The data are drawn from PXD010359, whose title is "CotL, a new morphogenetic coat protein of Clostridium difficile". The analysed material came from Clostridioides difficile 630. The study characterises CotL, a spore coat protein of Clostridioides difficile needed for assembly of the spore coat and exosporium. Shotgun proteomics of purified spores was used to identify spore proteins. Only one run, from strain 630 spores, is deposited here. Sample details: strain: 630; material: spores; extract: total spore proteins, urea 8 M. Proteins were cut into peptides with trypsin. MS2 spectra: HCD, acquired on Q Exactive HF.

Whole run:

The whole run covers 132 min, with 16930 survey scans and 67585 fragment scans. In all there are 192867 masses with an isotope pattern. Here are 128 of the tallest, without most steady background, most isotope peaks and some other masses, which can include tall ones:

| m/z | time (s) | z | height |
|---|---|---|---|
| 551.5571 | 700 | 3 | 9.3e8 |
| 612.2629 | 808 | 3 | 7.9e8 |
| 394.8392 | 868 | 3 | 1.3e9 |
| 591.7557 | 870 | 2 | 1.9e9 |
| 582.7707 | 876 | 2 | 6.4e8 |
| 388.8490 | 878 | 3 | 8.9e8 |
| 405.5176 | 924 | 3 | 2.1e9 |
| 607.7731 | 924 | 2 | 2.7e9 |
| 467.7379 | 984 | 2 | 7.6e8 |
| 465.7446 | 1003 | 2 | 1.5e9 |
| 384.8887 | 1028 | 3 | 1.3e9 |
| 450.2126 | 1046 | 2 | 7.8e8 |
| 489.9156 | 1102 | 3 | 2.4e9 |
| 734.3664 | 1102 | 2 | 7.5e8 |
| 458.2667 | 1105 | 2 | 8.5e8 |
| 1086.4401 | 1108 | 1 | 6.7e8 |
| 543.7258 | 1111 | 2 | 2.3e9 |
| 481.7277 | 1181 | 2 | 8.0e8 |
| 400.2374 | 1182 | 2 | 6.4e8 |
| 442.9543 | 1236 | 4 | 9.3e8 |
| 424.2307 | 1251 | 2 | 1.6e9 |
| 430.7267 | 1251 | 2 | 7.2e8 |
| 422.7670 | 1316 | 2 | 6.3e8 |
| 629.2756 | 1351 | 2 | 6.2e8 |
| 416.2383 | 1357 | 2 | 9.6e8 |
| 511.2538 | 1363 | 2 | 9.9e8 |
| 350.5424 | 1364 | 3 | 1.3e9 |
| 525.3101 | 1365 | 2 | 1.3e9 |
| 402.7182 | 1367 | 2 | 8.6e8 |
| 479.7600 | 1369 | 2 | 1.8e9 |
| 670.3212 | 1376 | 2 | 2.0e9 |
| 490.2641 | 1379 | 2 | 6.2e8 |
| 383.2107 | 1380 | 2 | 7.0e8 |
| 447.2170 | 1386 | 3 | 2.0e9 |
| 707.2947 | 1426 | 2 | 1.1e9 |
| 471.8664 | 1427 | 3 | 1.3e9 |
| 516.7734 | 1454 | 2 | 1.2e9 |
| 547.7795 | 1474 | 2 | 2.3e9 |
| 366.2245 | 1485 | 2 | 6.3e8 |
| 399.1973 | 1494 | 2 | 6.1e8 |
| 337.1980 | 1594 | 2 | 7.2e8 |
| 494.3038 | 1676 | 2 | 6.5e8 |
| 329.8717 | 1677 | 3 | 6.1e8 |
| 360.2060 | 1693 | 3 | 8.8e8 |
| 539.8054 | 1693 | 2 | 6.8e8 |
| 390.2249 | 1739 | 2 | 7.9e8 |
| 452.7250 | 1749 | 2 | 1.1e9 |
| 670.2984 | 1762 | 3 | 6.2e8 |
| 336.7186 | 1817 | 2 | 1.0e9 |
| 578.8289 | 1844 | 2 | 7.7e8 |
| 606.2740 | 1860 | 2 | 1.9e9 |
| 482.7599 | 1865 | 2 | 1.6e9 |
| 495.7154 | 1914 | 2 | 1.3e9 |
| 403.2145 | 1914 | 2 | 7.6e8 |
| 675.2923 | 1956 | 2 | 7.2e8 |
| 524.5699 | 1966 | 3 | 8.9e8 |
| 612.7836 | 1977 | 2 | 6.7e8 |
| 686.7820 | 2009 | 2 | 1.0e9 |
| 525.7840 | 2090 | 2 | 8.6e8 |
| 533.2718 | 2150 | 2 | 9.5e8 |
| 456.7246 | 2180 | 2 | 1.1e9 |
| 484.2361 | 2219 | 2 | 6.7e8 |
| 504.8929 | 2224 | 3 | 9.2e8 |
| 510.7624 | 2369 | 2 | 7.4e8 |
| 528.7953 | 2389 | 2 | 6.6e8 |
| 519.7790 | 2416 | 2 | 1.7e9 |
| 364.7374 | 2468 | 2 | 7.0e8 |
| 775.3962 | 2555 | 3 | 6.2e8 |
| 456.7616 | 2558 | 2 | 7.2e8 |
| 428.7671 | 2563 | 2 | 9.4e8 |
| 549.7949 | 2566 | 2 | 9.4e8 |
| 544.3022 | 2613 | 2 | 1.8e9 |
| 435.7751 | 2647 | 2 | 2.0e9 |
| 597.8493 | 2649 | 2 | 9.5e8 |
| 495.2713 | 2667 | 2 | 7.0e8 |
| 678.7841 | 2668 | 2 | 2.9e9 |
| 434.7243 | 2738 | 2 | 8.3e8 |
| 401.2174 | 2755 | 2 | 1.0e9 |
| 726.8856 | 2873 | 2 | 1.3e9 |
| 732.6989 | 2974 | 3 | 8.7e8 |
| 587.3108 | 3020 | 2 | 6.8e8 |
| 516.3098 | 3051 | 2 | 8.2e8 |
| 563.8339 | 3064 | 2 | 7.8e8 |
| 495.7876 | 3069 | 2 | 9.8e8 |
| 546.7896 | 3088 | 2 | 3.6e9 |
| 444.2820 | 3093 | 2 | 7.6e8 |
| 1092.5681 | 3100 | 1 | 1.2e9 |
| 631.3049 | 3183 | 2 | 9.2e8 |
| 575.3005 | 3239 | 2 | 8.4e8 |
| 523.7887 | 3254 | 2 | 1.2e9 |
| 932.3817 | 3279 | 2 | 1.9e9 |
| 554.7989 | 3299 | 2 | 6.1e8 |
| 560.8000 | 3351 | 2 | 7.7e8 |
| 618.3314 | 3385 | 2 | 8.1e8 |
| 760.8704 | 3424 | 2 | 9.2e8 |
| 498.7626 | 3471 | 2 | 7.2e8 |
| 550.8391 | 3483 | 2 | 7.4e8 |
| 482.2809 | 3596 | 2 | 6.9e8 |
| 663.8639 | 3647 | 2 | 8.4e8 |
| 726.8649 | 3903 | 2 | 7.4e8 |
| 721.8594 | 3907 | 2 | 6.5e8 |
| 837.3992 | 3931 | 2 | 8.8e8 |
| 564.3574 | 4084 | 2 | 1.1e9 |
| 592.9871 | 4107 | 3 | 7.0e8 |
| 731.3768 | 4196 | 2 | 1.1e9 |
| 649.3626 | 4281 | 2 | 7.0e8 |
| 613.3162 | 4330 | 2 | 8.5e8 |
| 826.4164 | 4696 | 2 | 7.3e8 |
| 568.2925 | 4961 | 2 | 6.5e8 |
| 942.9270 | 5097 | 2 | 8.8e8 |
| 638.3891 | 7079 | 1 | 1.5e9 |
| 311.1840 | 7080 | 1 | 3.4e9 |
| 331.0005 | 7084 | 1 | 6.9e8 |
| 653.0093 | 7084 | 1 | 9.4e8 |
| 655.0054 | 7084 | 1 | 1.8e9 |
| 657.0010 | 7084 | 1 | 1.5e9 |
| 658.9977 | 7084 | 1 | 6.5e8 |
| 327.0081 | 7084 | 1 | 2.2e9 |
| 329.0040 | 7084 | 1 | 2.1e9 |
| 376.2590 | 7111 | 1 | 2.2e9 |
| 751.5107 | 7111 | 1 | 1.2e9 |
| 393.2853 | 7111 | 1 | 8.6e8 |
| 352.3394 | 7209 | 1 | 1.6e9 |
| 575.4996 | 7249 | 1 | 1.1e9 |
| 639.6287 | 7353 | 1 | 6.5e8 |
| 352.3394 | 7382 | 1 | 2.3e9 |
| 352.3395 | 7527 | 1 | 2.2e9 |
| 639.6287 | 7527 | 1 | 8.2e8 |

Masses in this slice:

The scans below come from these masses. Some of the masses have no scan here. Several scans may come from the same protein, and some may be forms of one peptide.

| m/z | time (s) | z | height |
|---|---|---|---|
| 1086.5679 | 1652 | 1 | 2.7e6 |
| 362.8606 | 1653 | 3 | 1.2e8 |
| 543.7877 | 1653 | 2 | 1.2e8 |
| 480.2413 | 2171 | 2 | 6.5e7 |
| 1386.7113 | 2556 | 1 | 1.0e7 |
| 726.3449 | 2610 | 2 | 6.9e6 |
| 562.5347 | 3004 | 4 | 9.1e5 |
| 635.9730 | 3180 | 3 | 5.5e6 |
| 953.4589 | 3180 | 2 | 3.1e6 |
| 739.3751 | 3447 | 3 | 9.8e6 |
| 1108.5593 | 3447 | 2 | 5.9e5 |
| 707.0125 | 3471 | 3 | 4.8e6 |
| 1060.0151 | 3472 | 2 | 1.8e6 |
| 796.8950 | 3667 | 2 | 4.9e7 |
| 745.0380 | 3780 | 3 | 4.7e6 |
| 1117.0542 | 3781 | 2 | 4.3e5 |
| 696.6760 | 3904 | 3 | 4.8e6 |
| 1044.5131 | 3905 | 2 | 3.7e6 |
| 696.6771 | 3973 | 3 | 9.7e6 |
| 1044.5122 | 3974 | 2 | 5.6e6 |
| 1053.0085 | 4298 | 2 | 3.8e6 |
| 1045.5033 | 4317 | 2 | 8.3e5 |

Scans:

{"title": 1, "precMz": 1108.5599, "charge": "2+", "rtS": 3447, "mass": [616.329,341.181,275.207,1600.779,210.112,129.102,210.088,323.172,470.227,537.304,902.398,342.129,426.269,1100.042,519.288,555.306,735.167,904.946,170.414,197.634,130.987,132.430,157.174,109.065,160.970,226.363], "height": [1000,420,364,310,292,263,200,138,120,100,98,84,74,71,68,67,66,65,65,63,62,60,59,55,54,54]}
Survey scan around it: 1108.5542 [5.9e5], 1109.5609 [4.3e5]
Leading candidate: (+26.02)-VGTGLTADC(+57.02)TKLEIDPEDKK (confidence 35%) / something else (confidence 65%)
Source protein: Alpha-subunit of electron transfer flavoprotein (etfA1, Q188I8), if the peptide is right
Assignments: {"616.329": "y5+", "341.181": "b4+", "275.207": "y2+", "1600.779": "b15+", "129.102": "y1-H2O+", "323.172": "b4-H2O+", "470.227": "int. PEDK", "537.304": "b6-H2O+", "342.129": "int. DPE", "1100.042": "p-NH3++", "904.946": "b17-H2O++"}

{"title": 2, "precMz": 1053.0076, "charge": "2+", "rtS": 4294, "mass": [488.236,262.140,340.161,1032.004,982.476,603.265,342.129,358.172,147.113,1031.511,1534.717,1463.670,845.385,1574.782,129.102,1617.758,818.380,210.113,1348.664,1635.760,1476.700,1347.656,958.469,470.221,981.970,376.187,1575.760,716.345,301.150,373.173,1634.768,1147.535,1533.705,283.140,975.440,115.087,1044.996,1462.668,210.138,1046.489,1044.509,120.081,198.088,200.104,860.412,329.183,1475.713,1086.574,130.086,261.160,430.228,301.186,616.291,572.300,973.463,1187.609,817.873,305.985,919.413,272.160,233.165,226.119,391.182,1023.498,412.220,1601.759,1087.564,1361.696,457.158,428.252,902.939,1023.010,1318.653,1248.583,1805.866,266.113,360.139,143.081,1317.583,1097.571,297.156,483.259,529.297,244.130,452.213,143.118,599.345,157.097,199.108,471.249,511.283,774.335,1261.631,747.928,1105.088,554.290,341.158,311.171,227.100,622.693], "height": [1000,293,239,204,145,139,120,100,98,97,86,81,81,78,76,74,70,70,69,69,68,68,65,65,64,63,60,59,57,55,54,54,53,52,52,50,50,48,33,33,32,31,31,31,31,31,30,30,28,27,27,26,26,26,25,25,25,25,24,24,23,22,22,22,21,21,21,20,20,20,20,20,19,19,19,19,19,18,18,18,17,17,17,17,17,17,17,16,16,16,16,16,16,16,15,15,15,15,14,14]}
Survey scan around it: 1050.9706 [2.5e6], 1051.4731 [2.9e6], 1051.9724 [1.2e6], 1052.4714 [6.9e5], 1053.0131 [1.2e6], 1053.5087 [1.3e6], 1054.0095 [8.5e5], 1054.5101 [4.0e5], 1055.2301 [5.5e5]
Leading candidate: (+43.01)-VGTGLTADC(+57.02)TKLEIDPEDK (confidence 85%) / something else (confidence 15%)
Source protein: Alpha-subunit of electron transfer flavoprotein (etfA1, Q188I8)
Assignments: {"488.236": "y4+", "262.140": "y2+", "340.161": "b4-H2O+", "982.476": "y18++ isotope", "603.265": "y5+", "342.129": "int. DPE", "358.172": "b4+", "147.113": "y1+", "1534.717": "y13+ isotope", "1463.670": "y12+ isotope", "845.385": "y7+", "129.102": "y1-H2O+", "1617.758": "b15+", "1348.664": "y11+ isotope", "1635.760": "y14+ isotope", "1347.656": "y11+", "958.469": "y8+", "470.221": "y4-H2O+", "981.970": "y18++", "716.345": "y6+", "301.150": "b3+", "373.173": "y3-H2O+", "1634.768": "y14+", "1147.535": "b11+", "1533.705": "y13+", "283.140": "b3-H2O+", "115.087": "a1+", "1462.668": "y12+", "1044.509": "p-NH3++", "200.104": "b2+", "329.183": "int. GTGL", "1086.574": "y9+", "130.086": "y1-NH3+", "572.300": "b6+", "973.463": "y18-NH3++", "1187.609": "y10+", "817.873": "y14++", "272.160": "int. TGL", "391.182": "y3+", "457.158": "int. DPED", "902.939": "y16++", "143.081": "b1+", "244.130": "y2-H2O+", "199.108": "int. PE-CO", "471.249": "b5+", "554.290": "b6-H2O+", "227.100": "int. PE"}

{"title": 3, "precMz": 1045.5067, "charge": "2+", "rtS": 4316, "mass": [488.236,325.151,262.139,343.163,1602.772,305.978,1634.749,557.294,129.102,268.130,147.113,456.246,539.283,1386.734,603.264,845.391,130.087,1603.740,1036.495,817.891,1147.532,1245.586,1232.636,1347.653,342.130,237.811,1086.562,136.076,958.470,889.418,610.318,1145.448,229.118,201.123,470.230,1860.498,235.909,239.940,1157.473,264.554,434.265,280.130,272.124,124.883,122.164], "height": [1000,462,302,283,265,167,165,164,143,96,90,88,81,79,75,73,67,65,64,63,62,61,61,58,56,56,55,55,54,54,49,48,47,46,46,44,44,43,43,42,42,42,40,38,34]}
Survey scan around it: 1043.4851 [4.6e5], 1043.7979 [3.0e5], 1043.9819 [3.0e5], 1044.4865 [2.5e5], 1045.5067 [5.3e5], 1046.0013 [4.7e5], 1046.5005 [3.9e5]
Compared with scan 2, the neutral mass is about 15.00 Da lighter. Shared peaks include scan 2's y4+, y5+, y7+, y8+, y9+, y11+, y14+ and y14++. Moved by the same mass: that scan's b4+ to 343.163, b5+ to 456.246, b6+ to 557.294, b15+ to 1602.772.
Leading candidate: (+27.99)-VGTGLTADC(+57.02)TKLEIDPEDK (confidence 90%)
Source protein: Alpha-subunit of electron transfer flavoprotein (etfA1, Q188I8)
Assignments: {"488.236": "y4+", "325.151": "b4-H2O+", "262.139": "y2+", "343.163": "b4+", "1602.772": "b15+", "1634.749": "y14+", "557.294": "b6+", "129.102": "y1-H2O+", "268.130": "b3-H2O+", "147.113": "y1+", "456.246": "b5+", "539.283": "b6-H2O+", "603.264": "y5+", "845.391": "y7+", "130.087": "y1-NH3+", "1036.495": "p-H2O++", "817.891": "y14++", "1347.653": "y11+", "342.130": "int. DPE", "1086.562": "y9+", "958.470": "y8+", "610.318": "b7-H2O+", "229.118": "int. ID", "201.123": "int. ID-CO", "470.230": "y4-H2O+"}

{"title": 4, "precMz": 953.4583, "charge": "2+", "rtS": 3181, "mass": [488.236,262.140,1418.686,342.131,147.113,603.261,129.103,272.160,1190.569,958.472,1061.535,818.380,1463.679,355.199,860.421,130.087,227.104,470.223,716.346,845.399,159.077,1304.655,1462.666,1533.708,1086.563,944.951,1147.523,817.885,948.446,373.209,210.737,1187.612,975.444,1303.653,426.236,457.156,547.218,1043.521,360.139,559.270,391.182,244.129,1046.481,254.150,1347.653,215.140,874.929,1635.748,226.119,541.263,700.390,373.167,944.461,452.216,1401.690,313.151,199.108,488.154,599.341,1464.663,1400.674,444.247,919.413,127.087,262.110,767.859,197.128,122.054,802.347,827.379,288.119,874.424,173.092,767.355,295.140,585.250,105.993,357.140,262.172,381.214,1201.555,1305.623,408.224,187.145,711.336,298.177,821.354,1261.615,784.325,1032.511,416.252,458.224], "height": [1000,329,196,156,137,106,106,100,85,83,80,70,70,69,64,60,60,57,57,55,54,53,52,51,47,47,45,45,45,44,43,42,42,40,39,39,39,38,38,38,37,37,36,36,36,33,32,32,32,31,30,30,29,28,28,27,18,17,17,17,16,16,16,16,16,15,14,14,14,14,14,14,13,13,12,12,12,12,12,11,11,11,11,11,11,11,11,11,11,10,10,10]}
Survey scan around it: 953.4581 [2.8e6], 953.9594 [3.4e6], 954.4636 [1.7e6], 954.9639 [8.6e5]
Relative to scan 3, the neutral mass is about 184.10 Da lighter. The peaks in common include scan 3's y2+, y4+, y5+, y7+, y8+, y9+, y11+ and y14++. Moved by the same mass: scan 3's b15+ to 1418.686 (b13+ here).
Leading candidate: TGLTADC(+57.02)TKLEIDPEDK (confidence 99%)
Source protein: Alpha-subunit of electron transfer flavoprotein (etfA1, Q188I8)
Assignments: {"488.236": "y4+", "262.140": "y2+", "1418.686": "b13+", "342.131": "int. DPE", "147.113": "y1+", "603.261": "y5+", "129.103": "y1-H2O+", "272.160": "b3+", "1190.569": "b11+", "958.472": "y8+", "1061.535": "b10+", "818.380": "y14++ isotope", "1463.679": "y12+ isotope", "355.199": "b4-H2O+", "130.087": "y1-NH3+", "227.104": "int. PE", "470.223": "y4-H2O+", "716.346": "y6+", "845.399": "y7+", "159.077": "b2+", "1304.655": "b12+ isotope", "1462.666": "y12+", "1533.708": "y13+", "1086.563": "y9+", "944.951": "p-NH3++", "817.885": "y14++", "948.446": "b9+", "373.209": "b4+", "1187.612": "y10+", "1303.653": "b12+", "426.236": "b5-H2O+", "457.156": "int. DPED", "1043.521": "b10-H2O+", "559.270": "b6+", "391.182": "y3+", "244.129": "y2-H2O+", "254.150": "b3-H2O+", "1347.653": "y11+", "215.140": "int. LT", "541.263": "b6-H2O+", "373.167": "y3-H2O+", "944.461": "p-H2O++", "199.108": "int. PE-CO", "1400.674": "b13-H2O+", "444.247": "b5+", "767.859": "y13++ isotope", "197.128": "int. LT-H2O", "802.347": "b8-H2O+", "827.379": "y7-H2O+", "288.119": "int. TAD", "874.424": "y15++", "173.092": "int. TA", "767.355": "y13++", "585.250": "y5-H2O+", "187.145": "int. LT-CO", "416.252": "a5+"}

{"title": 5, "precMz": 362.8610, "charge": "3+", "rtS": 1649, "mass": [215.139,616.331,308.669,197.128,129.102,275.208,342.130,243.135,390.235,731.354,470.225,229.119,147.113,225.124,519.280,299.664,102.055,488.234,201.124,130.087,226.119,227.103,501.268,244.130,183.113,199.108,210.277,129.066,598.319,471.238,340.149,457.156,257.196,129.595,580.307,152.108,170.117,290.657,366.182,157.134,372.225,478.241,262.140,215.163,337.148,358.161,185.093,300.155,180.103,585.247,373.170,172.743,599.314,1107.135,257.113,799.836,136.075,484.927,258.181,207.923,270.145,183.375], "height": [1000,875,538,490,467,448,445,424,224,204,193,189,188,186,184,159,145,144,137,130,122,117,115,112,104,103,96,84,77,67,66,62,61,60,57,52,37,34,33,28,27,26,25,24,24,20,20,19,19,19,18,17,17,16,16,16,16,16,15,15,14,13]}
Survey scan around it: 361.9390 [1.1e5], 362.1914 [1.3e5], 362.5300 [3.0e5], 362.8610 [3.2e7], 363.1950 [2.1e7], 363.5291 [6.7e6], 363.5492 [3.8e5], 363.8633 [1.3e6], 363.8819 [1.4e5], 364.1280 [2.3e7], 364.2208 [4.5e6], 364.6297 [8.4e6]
Leading candidate: LEIDPEDKK (confidence 99%)
Source protein: Alpha-subunit of electron transfer flavoprotein (etfA1, Q188I8)
Assignments: {"215.139": "a2+", "616.331": "y5+", "308.669": "y5++", "129.102": "y1-H2O+", "275.208": "y2+", "342.130": "int. DPE", "243.135": "b2+", "390.235": "y3+", "731.354": "y6+", "470.225": "int. PEDK", "229.119": "int. ID", "147.113": "y1+", "225.124": "b2-H2O+", "519.280": "y4+", "299.664": "y5-H2O++", "102.055": "imm E", "201.124": "int. ID-CO", "130.087": "y1-NH3+", "227.103": "int. PE", "501.268": "y4-H2O+", "244.130": "int. DK", "199.108": "int. PE-CO", "598.319": "y5-H2O+", "340.149": "int. EID-H2O", "457.156": "int. DPED", "257.196": "y2-H2O+", "129.595": "y2-NH3++", "366.182": "y6++", "372.225": "y3-H2O+", "478.241": "y8-H2O++", "358.161": "int. EID", "300.155": "y5-NH3++", "373.170": "int. EDK", "258.181": "y2-NH3+"}

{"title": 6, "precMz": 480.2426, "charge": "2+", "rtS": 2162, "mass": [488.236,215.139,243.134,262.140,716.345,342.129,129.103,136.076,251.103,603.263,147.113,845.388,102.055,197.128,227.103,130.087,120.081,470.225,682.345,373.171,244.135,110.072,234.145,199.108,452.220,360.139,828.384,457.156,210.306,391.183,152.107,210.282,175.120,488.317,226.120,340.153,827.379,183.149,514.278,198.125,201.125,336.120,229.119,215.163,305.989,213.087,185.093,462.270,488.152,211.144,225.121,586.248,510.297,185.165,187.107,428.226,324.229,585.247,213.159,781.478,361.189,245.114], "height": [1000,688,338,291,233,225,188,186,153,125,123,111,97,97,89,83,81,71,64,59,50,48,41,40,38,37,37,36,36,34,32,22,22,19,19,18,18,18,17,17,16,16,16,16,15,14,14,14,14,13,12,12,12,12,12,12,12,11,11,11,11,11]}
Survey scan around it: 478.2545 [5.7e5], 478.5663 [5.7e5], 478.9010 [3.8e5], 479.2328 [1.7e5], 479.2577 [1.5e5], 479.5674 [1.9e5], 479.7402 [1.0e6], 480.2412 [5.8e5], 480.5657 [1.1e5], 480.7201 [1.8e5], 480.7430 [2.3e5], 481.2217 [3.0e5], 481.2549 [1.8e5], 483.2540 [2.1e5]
Leading candidate: LEIDPEDK via the M+1 peak (confidence 99%)
Source protein: Alpha-subunit of electron transfer flavoprotein (etfA1, Q188I8)
Assignments: {"488.236": "y4+", "215.139": "a2+", "243.134": "b2+", "262.140": "y2+", "716.345": "y6+", "342.129": "int. DPE", "129.103": "y1-H2O+", "603.263": "y5+", "147.113": "y1+", "845.388": "y7+", "102.055": "imm E", "227.103": "int. PE", "130.087": "y1-NH3+", "470.225": "y4-H2O+", "373.171": "y3-H2O+", "199.108": "int. PE-CO", "828.384": "y7-H2O+ isotope", "457.156": "int. DPED", "391.183": "y3+", "827.379": "y7-H2O+", "201.125": "int. ID-CO", "229.119": "int. ID", "213.087": "int. DP", "185.093": "int. DP-CO", "225.121": "b2-H2O+", "586.248": "y5-H2O+ isotope", "585.247": "y5-H2O+", "245.114": "y2-NH3+"}

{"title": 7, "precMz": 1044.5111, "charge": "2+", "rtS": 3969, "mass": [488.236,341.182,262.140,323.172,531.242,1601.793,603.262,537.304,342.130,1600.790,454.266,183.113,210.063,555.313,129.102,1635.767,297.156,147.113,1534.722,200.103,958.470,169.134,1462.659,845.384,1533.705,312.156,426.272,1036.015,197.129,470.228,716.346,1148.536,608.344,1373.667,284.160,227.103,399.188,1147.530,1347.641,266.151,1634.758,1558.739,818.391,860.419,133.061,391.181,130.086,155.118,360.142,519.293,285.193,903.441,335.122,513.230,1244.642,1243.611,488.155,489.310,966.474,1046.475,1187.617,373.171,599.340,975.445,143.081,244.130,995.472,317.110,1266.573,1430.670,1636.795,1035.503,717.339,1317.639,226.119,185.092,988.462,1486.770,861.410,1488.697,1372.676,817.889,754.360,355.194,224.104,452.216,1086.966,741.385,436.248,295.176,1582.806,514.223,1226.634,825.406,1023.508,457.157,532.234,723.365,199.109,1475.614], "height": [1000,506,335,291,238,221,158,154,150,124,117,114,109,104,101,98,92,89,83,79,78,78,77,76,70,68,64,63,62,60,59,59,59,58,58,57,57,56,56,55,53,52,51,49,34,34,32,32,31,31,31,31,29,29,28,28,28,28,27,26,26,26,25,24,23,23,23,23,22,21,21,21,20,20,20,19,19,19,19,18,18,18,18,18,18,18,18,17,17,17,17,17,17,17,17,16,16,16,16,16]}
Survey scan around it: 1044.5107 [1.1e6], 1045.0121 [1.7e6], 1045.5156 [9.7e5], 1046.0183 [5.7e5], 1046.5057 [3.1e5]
Compared with scan 3, the neutral mass is about 1.99 Da lighter. Shared peaks include scan 3's y2+, y4+, y5+, y7+, y8+, y11+, y14+ and y14++. Moved by the same mass: scan 3's b5+ to 454.266, b6+ to 555.313, b15+ to 1600.790.
Leading candidate: (+26.02)-VGTGLTADC(+57.02)TKLEIDPEDK (confidence 90%)
Source protein: Alpha-subunit of electron transfer flavoprotein (etfA1, Q188I8)
Assignments: {"488.236": "y4+", "341.182": "b4+", "262.140": "y2+", "323.172": "b4-H2O+", "1601.793": "b15+ isotope", "603.262": "y5+", "537.304": "b6-H2O+", "342.130": "int. DPE", "1600.790": "b15+", "454.266": "b5+", "183.113": "b2+", "555.313": "b6+", "129.102": "y1-H2O+", "1635.767": "y14+ isotope", "147.113": "y1+", "1534.722": "y13+ isotope", "958.470": "y8+", "1462.659": "y12+", "845.384": "y7+", "1533.705": "y13+", "426.272": "a5+", "470.228": "y4-H2O+", "716.346": "y6+", "608.344": "b7-H2O+", "284.160": "b3+", "227.103": "int. PE", "1347.641": "y11+", "266.151": "b3-H2O+", "1634.758": "y14+", "391.181": "y3+", "130.086": "y1-NH3+", "155.118": "a2+", "1187.617": "y10+", "373.171": "y3-H2O+", "244.130": "y2-H2O+", "1035.503": "p-H2O++", "1372.676": "b13+", "817.889": "y14++", "741.385": "b8+", "457.157": "int. DPED", "723.365": "b8-H2O+", "199.109": "int. PE-CO"}

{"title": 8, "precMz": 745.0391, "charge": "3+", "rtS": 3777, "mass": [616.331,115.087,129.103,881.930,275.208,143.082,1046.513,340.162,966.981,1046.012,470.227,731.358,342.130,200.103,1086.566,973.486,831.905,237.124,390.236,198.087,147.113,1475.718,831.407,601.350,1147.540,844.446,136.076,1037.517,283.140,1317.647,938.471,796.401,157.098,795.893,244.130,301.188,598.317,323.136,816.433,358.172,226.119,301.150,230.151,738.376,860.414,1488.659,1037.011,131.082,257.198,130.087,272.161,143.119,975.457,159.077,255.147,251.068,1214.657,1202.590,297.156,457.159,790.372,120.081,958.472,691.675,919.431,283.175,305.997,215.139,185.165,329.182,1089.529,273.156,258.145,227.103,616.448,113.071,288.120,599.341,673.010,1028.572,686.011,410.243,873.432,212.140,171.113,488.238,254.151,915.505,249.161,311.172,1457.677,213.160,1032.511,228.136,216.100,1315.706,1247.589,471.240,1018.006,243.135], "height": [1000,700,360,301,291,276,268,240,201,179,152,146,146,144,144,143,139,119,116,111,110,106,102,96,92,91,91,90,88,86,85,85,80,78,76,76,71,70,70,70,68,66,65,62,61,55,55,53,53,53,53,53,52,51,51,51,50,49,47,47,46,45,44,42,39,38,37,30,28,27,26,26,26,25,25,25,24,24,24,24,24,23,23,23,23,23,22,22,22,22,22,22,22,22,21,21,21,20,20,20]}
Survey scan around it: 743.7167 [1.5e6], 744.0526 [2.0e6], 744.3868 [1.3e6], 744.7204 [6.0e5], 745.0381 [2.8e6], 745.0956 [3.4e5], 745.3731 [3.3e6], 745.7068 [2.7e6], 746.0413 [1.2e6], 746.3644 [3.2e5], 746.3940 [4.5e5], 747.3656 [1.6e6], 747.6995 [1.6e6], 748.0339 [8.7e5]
Relative to scan 2, the neutral mass is about 128.09 Da heavier. The peaks in common include scan 2's b1+, b2+, b3+, b4+, b11+ and y1+. Moved by the same mass: that scan's y2+ to 390.236 (y3+ here), y4+ to 616.331 (y5+ here), y5+ to 731.358 (y6+ here), y6+ to 844.446 (y7+ here), y7+ to 973.486 (y8+ here).
Leading candidate: (+43.01)-VGTGLTADC(+57.02)TKLEIDPEDKK (confidence 85%) / something else (confidence 15%)
Source protein: Alpha-subunit of electron transfer flavoprotein (etfA1, Q188I8)
Assignments: {"616.331": "y5+", "115.087": "a1+", "129.103": "y1-H2O+", "881.930": "y15++", "275.208": "y2+", "143.082": "b1+", "1046.513": "y19++ isotope", "340.162": "b4-H2O+", "966.981": "y17++", "1046.012": "y19++", "470.227": "int. PEDK", "731.358": "y6+", "342.130": "int. DPE", "200.103": "b2+", "1086.566": "y9+", "973.486": "y8+", "831.905": "y14++ isotope", "390.236": "y3+", "198.087": "int. GTG-H2O", "147.113": "y1+", "831.407": "y14++", "1147.540": "b11+", "844.446": "y7+", "1037.517": "y19-H2O++ isotope", "283.140": "b3-H2O+", "938.471": "y16++", "796.401": "y13++ isotope", "795.893": "y13++", "244.130": "int. DK", "598.317": "y5-H2O+", "358.172": "b4+", "301.150": "b3+", "230.151": "int. TK", "738.376": "y12++", "1037.011": "y19-H2O++", "131.082": "int. GT-CO", "257.198": "y2-H2O+", "130.087": "y1-NH3+", "272.161": "int. TGL", "143.119": "int. GL-CO", "159.077": "int. GT", "1214.657": "y10+", "457.159": "int. DPED", "958.472": "y17-NH3++", "215.139": "int. LT", "329.182": "int. GTGL", "273.156": "a3+", "227.103": "int. PE", "288.120": "int. TAD", "212.140": "int. TK-H2O", "171.113": "int. GL", "254.151": "int. TGL-H2O", "216.100": "int. GTG", "1315.706": "y11+", "243.135": "int. LE"}

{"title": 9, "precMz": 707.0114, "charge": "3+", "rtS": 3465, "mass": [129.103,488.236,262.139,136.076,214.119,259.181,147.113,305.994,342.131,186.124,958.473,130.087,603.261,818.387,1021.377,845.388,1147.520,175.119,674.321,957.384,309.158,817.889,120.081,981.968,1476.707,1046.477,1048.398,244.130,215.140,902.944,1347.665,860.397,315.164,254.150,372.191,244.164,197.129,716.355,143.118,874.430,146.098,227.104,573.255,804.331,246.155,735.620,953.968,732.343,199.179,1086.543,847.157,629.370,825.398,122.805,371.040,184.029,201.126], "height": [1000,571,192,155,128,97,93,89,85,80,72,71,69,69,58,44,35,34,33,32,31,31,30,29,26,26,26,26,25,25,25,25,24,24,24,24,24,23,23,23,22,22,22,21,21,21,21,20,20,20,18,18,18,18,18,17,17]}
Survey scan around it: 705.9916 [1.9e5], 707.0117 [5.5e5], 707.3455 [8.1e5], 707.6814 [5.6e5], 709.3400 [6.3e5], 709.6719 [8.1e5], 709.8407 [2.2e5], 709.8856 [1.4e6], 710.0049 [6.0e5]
Compared with scan 2, this peptide measures about 14.01 Da heavier. Recurring here: that scan's y5+, y6+, y7+, y8+, y11+, y14++, y16++ and y18++. Shifted by that mass: scan 2's b2+ to 214.119, b3+ to 315.164, b4+ to 372.191.
Leading candidate: (+57.02)-VGTGLTADC(+57.02)TKLEIDPEDK (confidence 85%) / something else (confidence 15%)
Source protein: Alpha-subunit of electron transfer flavoprotein (etfA1, Q188I8)
Assignments: {"129.103": "a1+", "488.236": "y4+", "262.139": "y2+", "214.119": "b2+", "147.113": "y1+", "342.131": "int. DPE", "186.124": "a2+", "958.473": "y8+", "130.087": "y1-NH3+", "603.261": "y5+", "845.388": "y7+", "674.321": "y11++", "817.889": "y14++", "981.968": "y18++", "244.130": "y2-H2O+", "215.140": "int. LT", "902.944": "y16++", "1347.665": "y11+", "315.164": "b3+", "372.191": "b4+", "197.129": "int. LT-H2O", "716.355": "y6+", "874.430": "y15++", "227.104": "int. PE"}

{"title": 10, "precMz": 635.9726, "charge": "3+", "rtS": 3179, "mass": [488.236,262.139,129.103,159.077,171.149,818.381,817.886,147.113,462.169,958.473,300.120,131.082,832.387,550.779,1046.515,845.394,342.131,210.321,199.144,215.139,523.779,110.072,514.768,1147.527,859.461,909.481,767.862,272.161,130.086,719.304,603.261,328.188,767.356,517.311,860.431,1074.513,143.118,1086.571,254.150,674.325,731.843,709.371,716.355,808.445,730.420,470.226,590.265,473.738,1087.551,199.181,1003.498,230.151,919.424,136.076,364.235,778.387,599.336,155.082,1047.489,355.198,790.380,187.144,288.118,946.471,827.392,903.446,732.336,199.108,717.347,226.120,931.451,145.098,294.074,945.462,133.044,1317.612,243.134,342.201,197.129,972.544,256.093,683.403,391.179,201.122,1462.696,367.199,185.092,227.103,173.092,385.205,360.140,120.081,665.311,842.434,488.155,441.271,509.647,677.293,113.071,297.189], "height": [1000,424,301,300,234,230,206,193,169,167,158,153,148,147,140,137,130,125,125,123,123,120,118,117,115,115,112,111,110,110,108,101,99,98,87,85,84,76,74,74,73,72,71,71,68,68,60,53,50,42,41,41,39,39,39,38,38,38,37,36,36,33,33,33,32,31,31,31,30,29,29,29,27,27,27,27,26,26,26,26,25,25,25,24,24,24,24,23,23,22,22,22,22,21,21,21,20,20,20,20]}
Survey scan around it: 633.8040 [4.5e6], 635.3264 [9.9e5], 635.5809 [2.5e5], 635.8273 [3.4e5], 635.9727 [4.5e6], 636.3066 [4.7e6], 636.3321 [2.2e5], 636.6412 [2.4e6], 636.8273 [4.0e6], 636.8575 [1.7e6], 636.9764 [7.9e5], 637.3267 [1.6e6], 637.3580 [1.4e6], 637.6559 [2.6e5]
The same neutral mass as scan 4, in a different charge state and at about the same time. The peaks in common include scan 4's y5+, y6+, y7+, y8+, y9+, y12+, y13++ and y14++.
Leading candidate: TGLTADC(+57.02)TKLEIDPEDK (confidence 99%)
Source protein: Alpha-subunit of electron transfer flavoprotein (etfA1, Q188I8)
Assignments: {"488.236": "y4+", "262.139": "y2+", "129.103": "y1-H2O+", "159.077": "b2+", "818.381": "y14++ isotope", "817.886": "y14++", "147.113": "y1+", "958.473": "y8+", "131.082": "a2+", "845.394": "y7+", "342.131": "int. DPE", "215.139": "int. LT", "767.862": "y13++ isotope", "272.161": "b3+", "130.086": "y1-NH3+", "719.304": "b7+", "603.261": "y5+", "767.356": "y13++", "1086.571": "y9+", "254.150": "b3-H2O+", "674.325": "y11++", "731.843": "y12++", "716.355": "y6+", "470.226": "y4-H2O+", "230.151": "int. TK", "155.082": "int. TA-H2O", "355.198": "b4-H2O+", "187.144": "int. LT-CO", "288.118": "int. TAD", "827.392": "y7-H2O+", "199.108": "int. PE-CO", "145.098": "int. TA-CO", "133.044": "imm C(cam)", "243.134": "int. LE", "197.129": "int. LT-H2O", "391.179": "y3+", "1462.696": "y12+", "227.103": "int. PE", "173.092": "int. TA", "665.311": "y11-H2O++"}

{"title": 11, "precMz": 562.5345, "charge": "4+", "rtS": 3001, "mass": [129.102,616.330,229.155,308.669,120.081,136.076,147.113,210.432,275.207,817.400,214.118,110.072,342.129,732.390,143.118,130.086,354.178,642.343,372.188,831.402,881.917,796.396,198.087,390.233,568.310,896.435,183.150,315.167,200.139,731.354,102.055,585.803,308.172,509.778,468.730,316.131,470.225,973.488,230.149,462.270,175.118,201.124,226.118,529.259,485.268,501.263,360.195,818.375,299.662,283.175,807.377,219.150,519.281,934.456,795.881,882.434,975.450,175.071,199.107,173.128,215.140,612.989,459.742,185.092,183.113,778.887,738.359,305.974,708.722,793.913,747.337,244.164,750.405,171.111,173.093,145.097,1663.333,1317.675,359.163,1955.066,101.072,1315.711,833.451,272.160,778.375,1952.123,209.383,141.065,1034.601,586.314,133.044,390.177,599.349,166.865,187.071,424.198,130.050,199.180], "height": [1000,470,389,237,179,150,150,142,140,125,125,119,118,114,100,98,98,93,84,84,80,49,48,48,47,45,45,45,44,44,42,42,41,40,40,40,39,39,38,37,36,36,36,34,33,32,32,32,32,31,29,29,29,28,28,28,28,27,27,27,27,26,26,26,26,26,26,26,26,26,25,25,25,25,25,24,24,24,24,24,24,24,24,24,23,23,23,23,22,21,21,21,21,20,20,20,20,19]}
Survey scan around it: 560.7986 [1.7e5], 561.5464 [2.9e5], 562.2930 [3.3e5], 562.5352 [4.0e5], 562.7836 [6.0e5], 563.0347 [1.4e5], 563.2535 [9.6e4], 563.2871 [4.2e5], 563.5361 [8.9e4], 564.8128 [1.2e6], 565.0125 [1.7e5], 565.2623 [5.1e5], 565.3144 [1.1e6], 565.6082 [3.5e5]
Compared with scan 8, this peptide measures about 14.01 Da heavier. Shared peaks include scan 8's y3+, y5+, y6+, y8+, y11+, y13++, y14++ and y15++. Moved by the same mass: scan 8's b2+ to 214.118, b3+ to 315.167, b4+ to 372.188.
Leading candidate: (+57.02)-VGTGLTADC(+57.02)TKLEIDPEDKK (confidence 70%) / something else (confidence 30%)
Source protein: Alpha-subunit of electron transfer flavoprotein (etfA1, Q188I8), if the peptide is right
Assignments: {"129.102": "a1+", "616.330": "y5+", "308.669": "y5++", "147.113": "y1+", "275.207": "y2+", "214.118": "b2+", "342.129": "int. DPE", "143.118": "int. GL-CO", "130.086": "y1-NH3+", "354.178": "b4-H2O+", "372.188": "b4+", "831.402": "y14++", "881.917": "y15++", "390.233": "y3+", "568.310": "b6-H2O+", "315.167": "b3+", "731.354": "y6+", "102.055": "imm E", "470.225": "int. PEDK", "973.488": "y8+", "230.149": "int. TK", "485.268": "b5+", "501.263": "y4-H2O+", "299.662": "y5-H2O++", "519.281": "y4+", "795.881": "y13++", "215.140": "int. LT", "171.111": "int. GL", "173.093": "int. TA", "145.097": "int. TA-CO", "1315.711": "y11+", "272.160": "int. TGL", "586.314": "b6+", "133.044": "imm C(cam)", "390.177": "int. C(+57.02)TK", "187.071": "int. AD"}

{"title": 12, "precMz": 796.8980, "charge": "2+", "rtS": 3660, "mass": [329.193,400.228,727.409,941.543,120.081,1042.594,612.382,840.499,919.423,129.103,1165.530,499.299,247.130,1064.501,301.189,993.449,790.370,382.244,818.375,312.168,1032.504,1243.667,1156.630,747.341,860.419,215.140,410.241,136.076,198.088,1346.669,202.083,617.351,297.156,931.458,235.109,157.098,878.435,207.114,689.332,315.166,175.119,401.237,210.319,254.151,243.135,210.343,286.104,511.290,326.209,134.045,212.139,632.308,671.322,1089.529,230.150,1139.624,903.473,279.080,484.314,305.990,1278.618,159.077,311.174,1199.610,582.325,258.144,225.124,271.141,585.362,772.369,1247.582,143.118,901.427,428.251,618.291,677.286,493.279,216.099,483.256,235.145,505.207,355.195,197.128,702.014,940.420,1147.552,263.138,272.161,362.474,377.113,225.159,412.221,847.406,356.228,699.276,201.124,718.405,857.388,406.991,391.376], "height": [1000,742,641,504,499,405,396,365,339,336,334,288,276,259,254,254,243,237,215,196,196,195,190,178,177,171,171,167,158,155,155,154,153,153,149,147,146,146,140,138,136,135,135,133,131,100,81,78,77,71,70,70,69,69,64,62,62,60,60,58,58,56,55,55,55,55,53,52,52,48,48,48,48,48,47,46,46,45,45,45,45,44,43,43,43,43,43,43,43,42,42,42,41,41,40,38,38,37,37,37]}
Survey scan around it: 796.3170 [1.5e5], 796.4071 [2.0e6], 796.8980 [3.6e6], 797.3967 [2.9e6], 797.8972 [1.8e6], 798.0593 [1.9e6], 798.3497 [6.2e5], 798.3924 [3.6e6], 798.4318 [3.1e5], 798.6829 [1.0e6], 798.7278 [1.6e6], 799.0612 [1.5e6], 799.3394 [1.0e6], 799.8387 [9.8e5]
Leading candidate: VGTGLTADC(+57.02)TKLEID (confidence 99%)
Source protein: Alpha-subunit of electron transfer flavoprotein (etfA1, Q188I8)
Assignments: {"129.103": "a2+", "1165.530": "y10+", "247.130": "y2+", "1064.501": "y9+", "993.449": "y8+", "860.419": "y7-H2O+", "410.241": "b5-H2O+", "198.088": "int. GTG-H2O", "1346.669": "b13+", "617.351": "y5+", "297.156": "b4-H2O+", "157.098": "b2+", "878.435": "y7+", "315.166": "b4+", "254.151": "int. TGL-H2O", "511.290": "b6-H2O+", "134.045": "y1+", "230.150": "a3+", "484.314": "int. KLEI", "1278.618": "y11+", "1199.610": "b12-H2O+", "582.325": "b7-H2O+", "258.144": "b3+", "428.251": "b5+", "216.099": "int. GTG", "505.207": "int. DC(+57.02)TK", "1147.552": "y10-H2O+", "272.161": "int. TGL", "377.113": "int. DC(+57.02)T", "718.405": "y6+", "857.388": "b9-H2O+"}

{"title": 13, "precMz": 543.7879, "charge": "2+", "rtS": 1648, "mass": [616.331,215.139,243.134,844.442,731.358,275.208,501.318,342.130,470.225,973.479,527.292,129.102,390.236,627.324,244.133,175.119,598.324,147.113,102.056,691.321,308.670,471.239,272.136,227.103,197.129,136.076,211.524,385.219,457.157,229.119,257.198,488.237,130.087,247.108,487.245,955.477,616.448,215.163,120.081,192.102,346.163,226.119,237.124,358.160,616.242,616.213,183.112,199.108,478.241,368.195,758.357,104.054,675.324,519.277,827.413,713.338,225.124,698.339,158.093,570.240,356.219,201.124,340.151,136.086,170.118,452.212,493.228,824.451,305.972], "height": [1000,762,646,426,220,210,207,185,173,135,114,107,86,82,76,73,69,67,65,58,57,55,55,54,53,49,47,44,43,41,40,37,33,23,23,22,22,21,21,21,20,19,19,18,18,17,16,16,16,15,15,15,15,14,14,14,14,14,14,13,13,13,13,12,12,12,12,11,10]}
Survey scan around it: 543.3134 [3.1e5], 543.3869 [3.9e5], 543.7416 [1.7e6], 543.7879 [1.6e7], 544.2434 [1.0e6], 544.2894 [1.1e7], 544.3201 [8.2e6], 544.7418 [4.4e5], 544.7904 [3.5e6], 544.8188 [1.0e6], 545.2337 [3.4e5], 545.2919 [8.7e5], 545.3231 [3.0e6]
The same neutral mass as scan 5, at another charge and at about the same time. The peaks in common include scan 5's b2+, y1+, y2+, y3+, y4+, y5+, y5++ and y6+.
Leading candidate: LEIDPEDKK (confidence 99%)
Source protein: Alpha-subunit of electron transfer flavoprotein (etfA1, Q188I8)
Assignments: {"616.331": "y5+", "215.139": "a2+", "243.134": "b2+", "844.442": "y7+", "731.358": "y6+", "275.208": "y2+", "342.130": "int. DPE", "470.225": "int. PEDK", "973.479": "y8+", "129.102": "y1-H2O+", "390.236": "y3+", "598.324": "y5-H2O+", "147.113": "y1+", "102.056": "imm E", "308.670": "y5++", "227.103": "int. PE", "457.157": "int. DPED", "229.119": "int. ID", "257.198": "y2-H2O+", "130.087": "y1-NH3+", "487.245": "y8++", "955.477": "y8-H2O+", "358.160": "int. EID", "199.108": "int. PE-CO", "478.241": "y8-H2O++", "519.277": "y4+", "827.413": "y7-NH3+", "225.124": "b2-H2O+", "356.219": "b3+", "201.124": "int. ID-CO", "340.151": "int. EID-H2O"}

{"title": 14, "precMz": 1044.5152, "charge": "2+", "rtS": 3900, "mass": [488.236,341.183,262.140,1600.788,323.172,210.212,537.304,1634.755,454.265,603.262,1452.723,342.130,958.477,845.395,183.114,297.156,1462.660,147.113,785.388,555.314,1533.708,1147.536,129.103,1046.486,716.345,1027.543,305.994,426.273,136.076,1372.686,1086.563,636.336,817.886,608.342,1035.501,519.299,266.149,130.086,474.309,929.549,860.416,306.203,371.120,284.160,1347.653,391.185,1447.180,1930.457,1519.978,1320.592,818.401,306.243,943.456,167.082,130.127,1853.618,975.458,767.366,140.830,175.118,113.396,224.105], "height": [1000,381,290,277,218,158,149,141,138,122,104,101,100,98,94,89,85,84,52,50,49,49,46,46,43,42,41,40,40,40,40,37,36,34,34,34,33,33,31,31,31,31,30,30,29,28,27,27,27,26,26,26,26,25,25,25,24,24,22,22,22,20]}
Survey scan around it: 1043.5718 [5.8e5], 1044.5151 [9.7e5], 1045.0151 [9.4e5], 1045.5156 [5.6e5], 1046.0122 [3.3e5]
The same precursor as scan 7. The peaks in common include scan 7's y6+, y7+, y8+, y11+, y12+, y13+, y14+ and y14++.
Leading candidate: (+26.02)-VGTGLTADC(+57.02)TKLEIDPEDK (confidence 90%)
Source protein: Alpha-subunit of electron transfer flavoprotein (etfA1, Q188I8)
Assignments: {"488.236": "y4+", "341.183": "b4+", "262.140": "y2+", "1600.788": "b15+", "323.172": "b4-H2O+", "537.304": "b6-H2O+", "1634.755": "y14+", "454.265": "b5+", "603.262": "y5+", "342.130": "int. DPE", "958.477": "y8+", "845.395": "y7+", "183.114": "b2+", "1462.660": "y12+", "147.113": "y1+", "555.314": "b6+", "1533.708": "y13+", "129.103": "y1-H2O+", "716.345": "y6+", "426.273": "a5+", "1372.686": "b13+", "1086.563": "y9+", "817.886": "y14++", "608.342": "b7-H2O+", "1035.501": "p-H2O++", "266.149": "b3-H2O+", "130.086": "y1-NH3+", "284.160": "b3+", "1347.653": "y11+", "391.185": "y3+", "767.366": "y13++"}

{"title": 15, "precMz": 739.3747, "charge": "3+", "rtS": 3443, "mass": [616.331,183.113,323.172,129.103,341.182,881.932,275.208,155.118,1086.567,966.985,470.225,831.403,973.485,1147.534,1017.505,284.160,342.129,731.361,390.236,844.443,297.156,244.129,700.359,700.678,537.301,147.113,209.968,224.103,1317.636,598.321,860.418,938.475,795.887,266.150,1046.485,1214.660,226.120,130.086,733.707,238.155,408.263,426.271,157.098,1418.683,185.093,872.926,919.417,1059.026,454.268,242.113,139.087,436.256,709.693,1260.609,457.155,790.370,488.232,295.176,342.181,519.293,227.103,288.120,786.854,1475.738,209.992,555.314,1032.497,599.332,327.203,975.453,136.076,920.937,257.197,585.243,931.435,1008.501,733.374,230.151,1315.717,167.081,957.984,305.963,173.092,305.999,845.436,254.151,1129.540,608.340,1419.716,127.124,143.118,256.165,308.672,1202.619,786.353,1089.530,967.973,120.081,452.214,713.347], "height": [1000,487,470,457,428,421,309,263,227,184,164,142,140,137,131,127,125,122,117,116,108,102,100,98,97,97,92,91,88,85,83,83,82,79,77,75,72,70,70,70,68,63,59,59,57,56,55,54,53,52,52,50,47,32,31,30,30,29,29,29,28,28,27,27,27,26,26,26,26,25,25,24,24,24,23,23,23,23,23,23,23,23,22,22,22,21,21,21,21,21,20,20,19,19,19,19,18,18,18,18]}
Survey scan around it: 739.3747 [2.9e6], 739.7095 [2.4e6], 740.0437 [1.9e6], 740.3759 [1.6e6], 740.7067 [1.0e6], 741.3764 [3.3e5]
Against scan 14, the neutral mass is about 128.09 Da heavier. Recurring here: that scan's b2+, b3+, b4+, b5+, b6+ and y1+. Shifted by that mass: that scan's y2+ to 390.236 (y3+ here), y4+ to 616.331 (y5+ here), y5+ to 731.361 (y6+ here), y6+ to 844.443 (y7+ here), y7+ to 973.485 (y8+ here).
Leading candidate: (+26.02)-VGTGLTADC(+57.02)TKLEIDPEDKK (confidence 80%) / something else (confidence 20%)
Source protein: Alpha-subunit of electron transfer flavoprotein (etfA1, Q188I8), if the peptide is right
Assignments: {"616.331": "y5+", "183.113": "b2+", "323.172": "b4-H2O+", "129.103": "y1-H2O+", "341.182": "b4+", "881.932": "y15++", "275.208": "y2+", "155.118": "a2+", "1086.567": "y9+", "966.985": "y17++", "470.225": "int. PEDK", "831.403": "y14++", "973.485": "y8+", "1017.505": "y18++", "284.160": "b3+", "342.129": "int. DPE", "731.361": "y6+", "390.236": "y3+", "844.443": "y7+", "244.129": "int. DK", "537.301": "b6-H2O+", "147.113": "y1+", "598.321": "y5-H2O+", "938.475": "y16++", "795.887": "y13++", "266.150": "b3-H2O+", "1214.660": "y10+", "130.086": "y1-NH3+", "733.707": "p-NH3+++", "426.271": "a5+", "872.926": "y15-H2O++", "454.268": "b5+", "436.256": "b5-H2O+", "457.155": "int. DPED", "227.103": "int. PE", "288.120": "int. TAD", "1475.738": "y12+", "555.314": "b6+", "257.197": "y2-H2O+", "1008.501": "y18-H2O++", "733.374": "p-H2O+++", "230.151": "int. TK", "1315.717": "y11+", "957.984": "y17-H2O++", "173.092": "int. TA", "608.340": "b7-H2O+", "256.165": "a3+", "308.672": "y5++", "713.347": "y6-H2O+"}

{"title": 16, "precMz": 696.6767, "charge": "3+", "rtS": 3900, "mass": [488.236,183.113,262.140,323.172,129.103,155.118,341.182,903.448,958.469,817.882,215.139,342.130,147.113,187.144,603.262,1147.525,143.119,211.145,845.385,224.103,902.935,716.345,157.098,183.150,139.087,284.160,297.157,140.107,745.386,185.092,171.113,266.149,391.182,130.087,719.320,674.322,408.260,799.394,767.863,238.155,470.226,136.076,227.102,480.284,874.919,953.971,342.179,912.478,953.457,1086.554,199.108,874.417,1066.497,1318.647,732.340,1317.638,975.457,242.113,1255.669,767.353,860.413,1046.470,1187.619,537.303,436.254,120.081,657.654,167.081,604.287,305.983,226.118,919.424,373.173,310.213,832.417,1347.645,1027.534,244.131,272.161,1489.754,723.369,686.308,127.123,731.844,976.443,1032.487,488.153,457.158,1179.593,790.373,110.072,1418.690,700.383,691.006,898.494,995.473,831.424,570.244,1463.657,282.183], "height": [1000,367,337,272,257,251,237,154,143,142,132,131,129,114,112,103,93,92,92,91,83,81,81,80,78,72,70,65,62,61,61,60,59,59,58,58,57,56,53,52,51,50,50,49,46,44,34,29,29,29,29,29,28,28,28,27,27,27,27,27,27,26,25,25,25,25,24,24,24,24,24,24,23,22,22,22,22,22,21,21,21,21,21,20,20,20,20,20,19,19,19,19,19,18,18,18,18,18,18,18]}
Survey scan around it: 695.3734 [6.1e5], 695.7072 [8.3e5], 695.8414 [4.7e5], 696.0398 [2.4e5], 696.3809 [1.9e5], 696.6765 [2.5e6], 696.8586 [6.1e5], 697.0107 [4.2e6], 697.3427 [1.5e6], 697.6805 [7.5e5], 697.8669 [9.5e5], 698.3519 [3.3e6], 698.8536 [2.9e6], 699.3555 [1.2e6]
Same neutral mass as scan 7, at another charge. Shared peaks include scan 7's y4+, y5+, y6+, y7+, y8+, y10+, y11+ and y14++.
Leading candidate: (+26.02)-VGTGLTADC(+57.02)TKLEIDPEDK (confidence 85%) / something else (confidence 15%)
Source protein: Alpha-subunit of electron transfer flavoprotein (etfA1, Q188I8)
Assignments: {"488.236": "y4+", "183.113": "b2+", "262.140": "y2+", "323.172": "b4-H2O+", "129.103": "y1-H2O+", "155.118": "a2+", "341.182": "b4+", "958.469": "y8+", "817.882": "y14++", "215.139": "int. LT", "342.130": "int. DPE", "147.113": "y1+", "187.144": "int. LT-CO", "603.262": "y5+", "143.119": "int. GL-CO", "845.385": "y7+", "902.935": "y16++", "716.345": "y6+", "284.160": "b3+", "171.113": "int. GL", "266.149": "b3-H2O+", "391.182": "y3+", "130.087": "y1-NH3+", "674.322": "y11++", "470.226": "y4-H2O+", "227.102": "int. PE", "874.919": "y15++ isotope", "953.457": "y17++", "1086.554": "y9+", "199.108": "int. PE-CO", "874.417": "y15++", "732.340": "y12++ isotope", "767.353": "y13++", "1187.619": "y10+", "537.303": "b6-H2O+", "436.254": "b5-H2O+", "373.173": "y3-H2O+", "1347.645": "y11+", "244.131": "y2-H2O+", "272.161": "int. TGL", "723.369": "b8-H2O+", "731.844": "y12++", "457.158": "int. DPED", "691.006": "p-NH3+++"}

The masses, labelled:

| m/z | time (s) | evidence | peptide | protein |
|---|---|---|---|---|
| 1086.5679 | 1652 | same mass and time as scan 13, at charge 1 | LEIDPEDKK | etfA1 |
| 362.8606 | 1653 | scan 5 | LEIDPEDKK | etfA1 |
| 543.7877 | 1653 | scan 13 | LEIDPEDKK | etfA1 |
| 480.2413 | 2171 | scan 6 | LEIDPEDK via the M+1 peak | etfA1 |
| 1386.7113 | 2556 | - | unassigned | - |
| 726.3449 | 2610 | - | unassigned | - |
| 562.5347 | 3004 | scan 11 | (+57.02)-VGTGLTADC(+57.02)TKLEIDPEDKK (uncertain) | etfA1, if the peptide is right |
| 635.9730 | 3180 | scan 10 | TGLTADC(+57.02)TKLEIDPEDK | etfA1 |
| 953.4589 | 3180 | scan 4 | TGLTADC(+57.02)TKLEIDPEDK | etfA1 |
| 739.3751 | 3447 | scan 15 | (+26.02)-VGTGLTADC(+57.02)TKLEIDPEDKK (uncertain) | etfA1, if the peptide is right |
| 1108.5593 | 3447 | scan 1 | (+26.02)-VGTGLTADC(+57.02)TKLEIDPEDKK (only a guess) | etfA1, if the peptide is right |
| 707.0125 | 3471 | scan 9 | (+57.02)-VGTGLTADC(+57.02)TKLEIDPEDK | etfA1 |
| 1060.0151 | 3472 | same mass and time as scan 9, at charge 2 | (+57.02)-VGTGLTADC(+57.02)TKLEIDPEDK | etfA1 |
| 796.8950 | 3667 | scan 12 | VGTGLTADC(+57.02)TKLEID | etfA1 |
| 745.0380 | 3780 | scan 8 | (+43.01)-VGTGLTADC(+57.02)TKLEIDPEDKK | etfA1 |
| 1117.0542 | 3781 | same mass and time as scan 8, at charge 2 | (+43.01)-VGTGLTADC(+57.02)TKLEIDPEDKK | etfA1 |
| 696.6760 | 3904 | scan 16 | (+26.02)-VGTGLTADC(+57.02)TKLEIDPEDK | etfA1 |
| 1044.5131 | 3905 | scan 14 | (+26.02)-VGTGLTADC(+57.02)TKLEIDPEDK | etfA1 |
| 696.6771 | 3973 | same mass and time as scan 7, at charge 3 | (+26.02)-VGTGLTADC(+57.02)TKLEIDPEDK | etfA1 |
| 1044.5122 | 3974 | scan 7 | (+26.02)-VGTGLTADC(+57.02)TKLEIDPEDK | etfA1 |
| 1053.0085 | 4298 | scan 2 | (+43.01)-VGTGLTADC(+57.02)TKLEIDPEDK | etfA1 |
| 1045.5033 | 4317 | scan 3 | (+27.99)-VGTGLTADC(+57.02)TKLEIDPEDK | etfA1 |

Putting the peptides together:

- Scans 2, 3, 4, 5, 6, 7, 8, 9, 10, 12, 13, 14 and 16: 6 peptides of Alpha-subunit of electron transfer flavoprotein (etfA1, Q188I8). These scans cover residues 121-140 of its 345 residues. Scans 1, 11 and 15 may belong here too.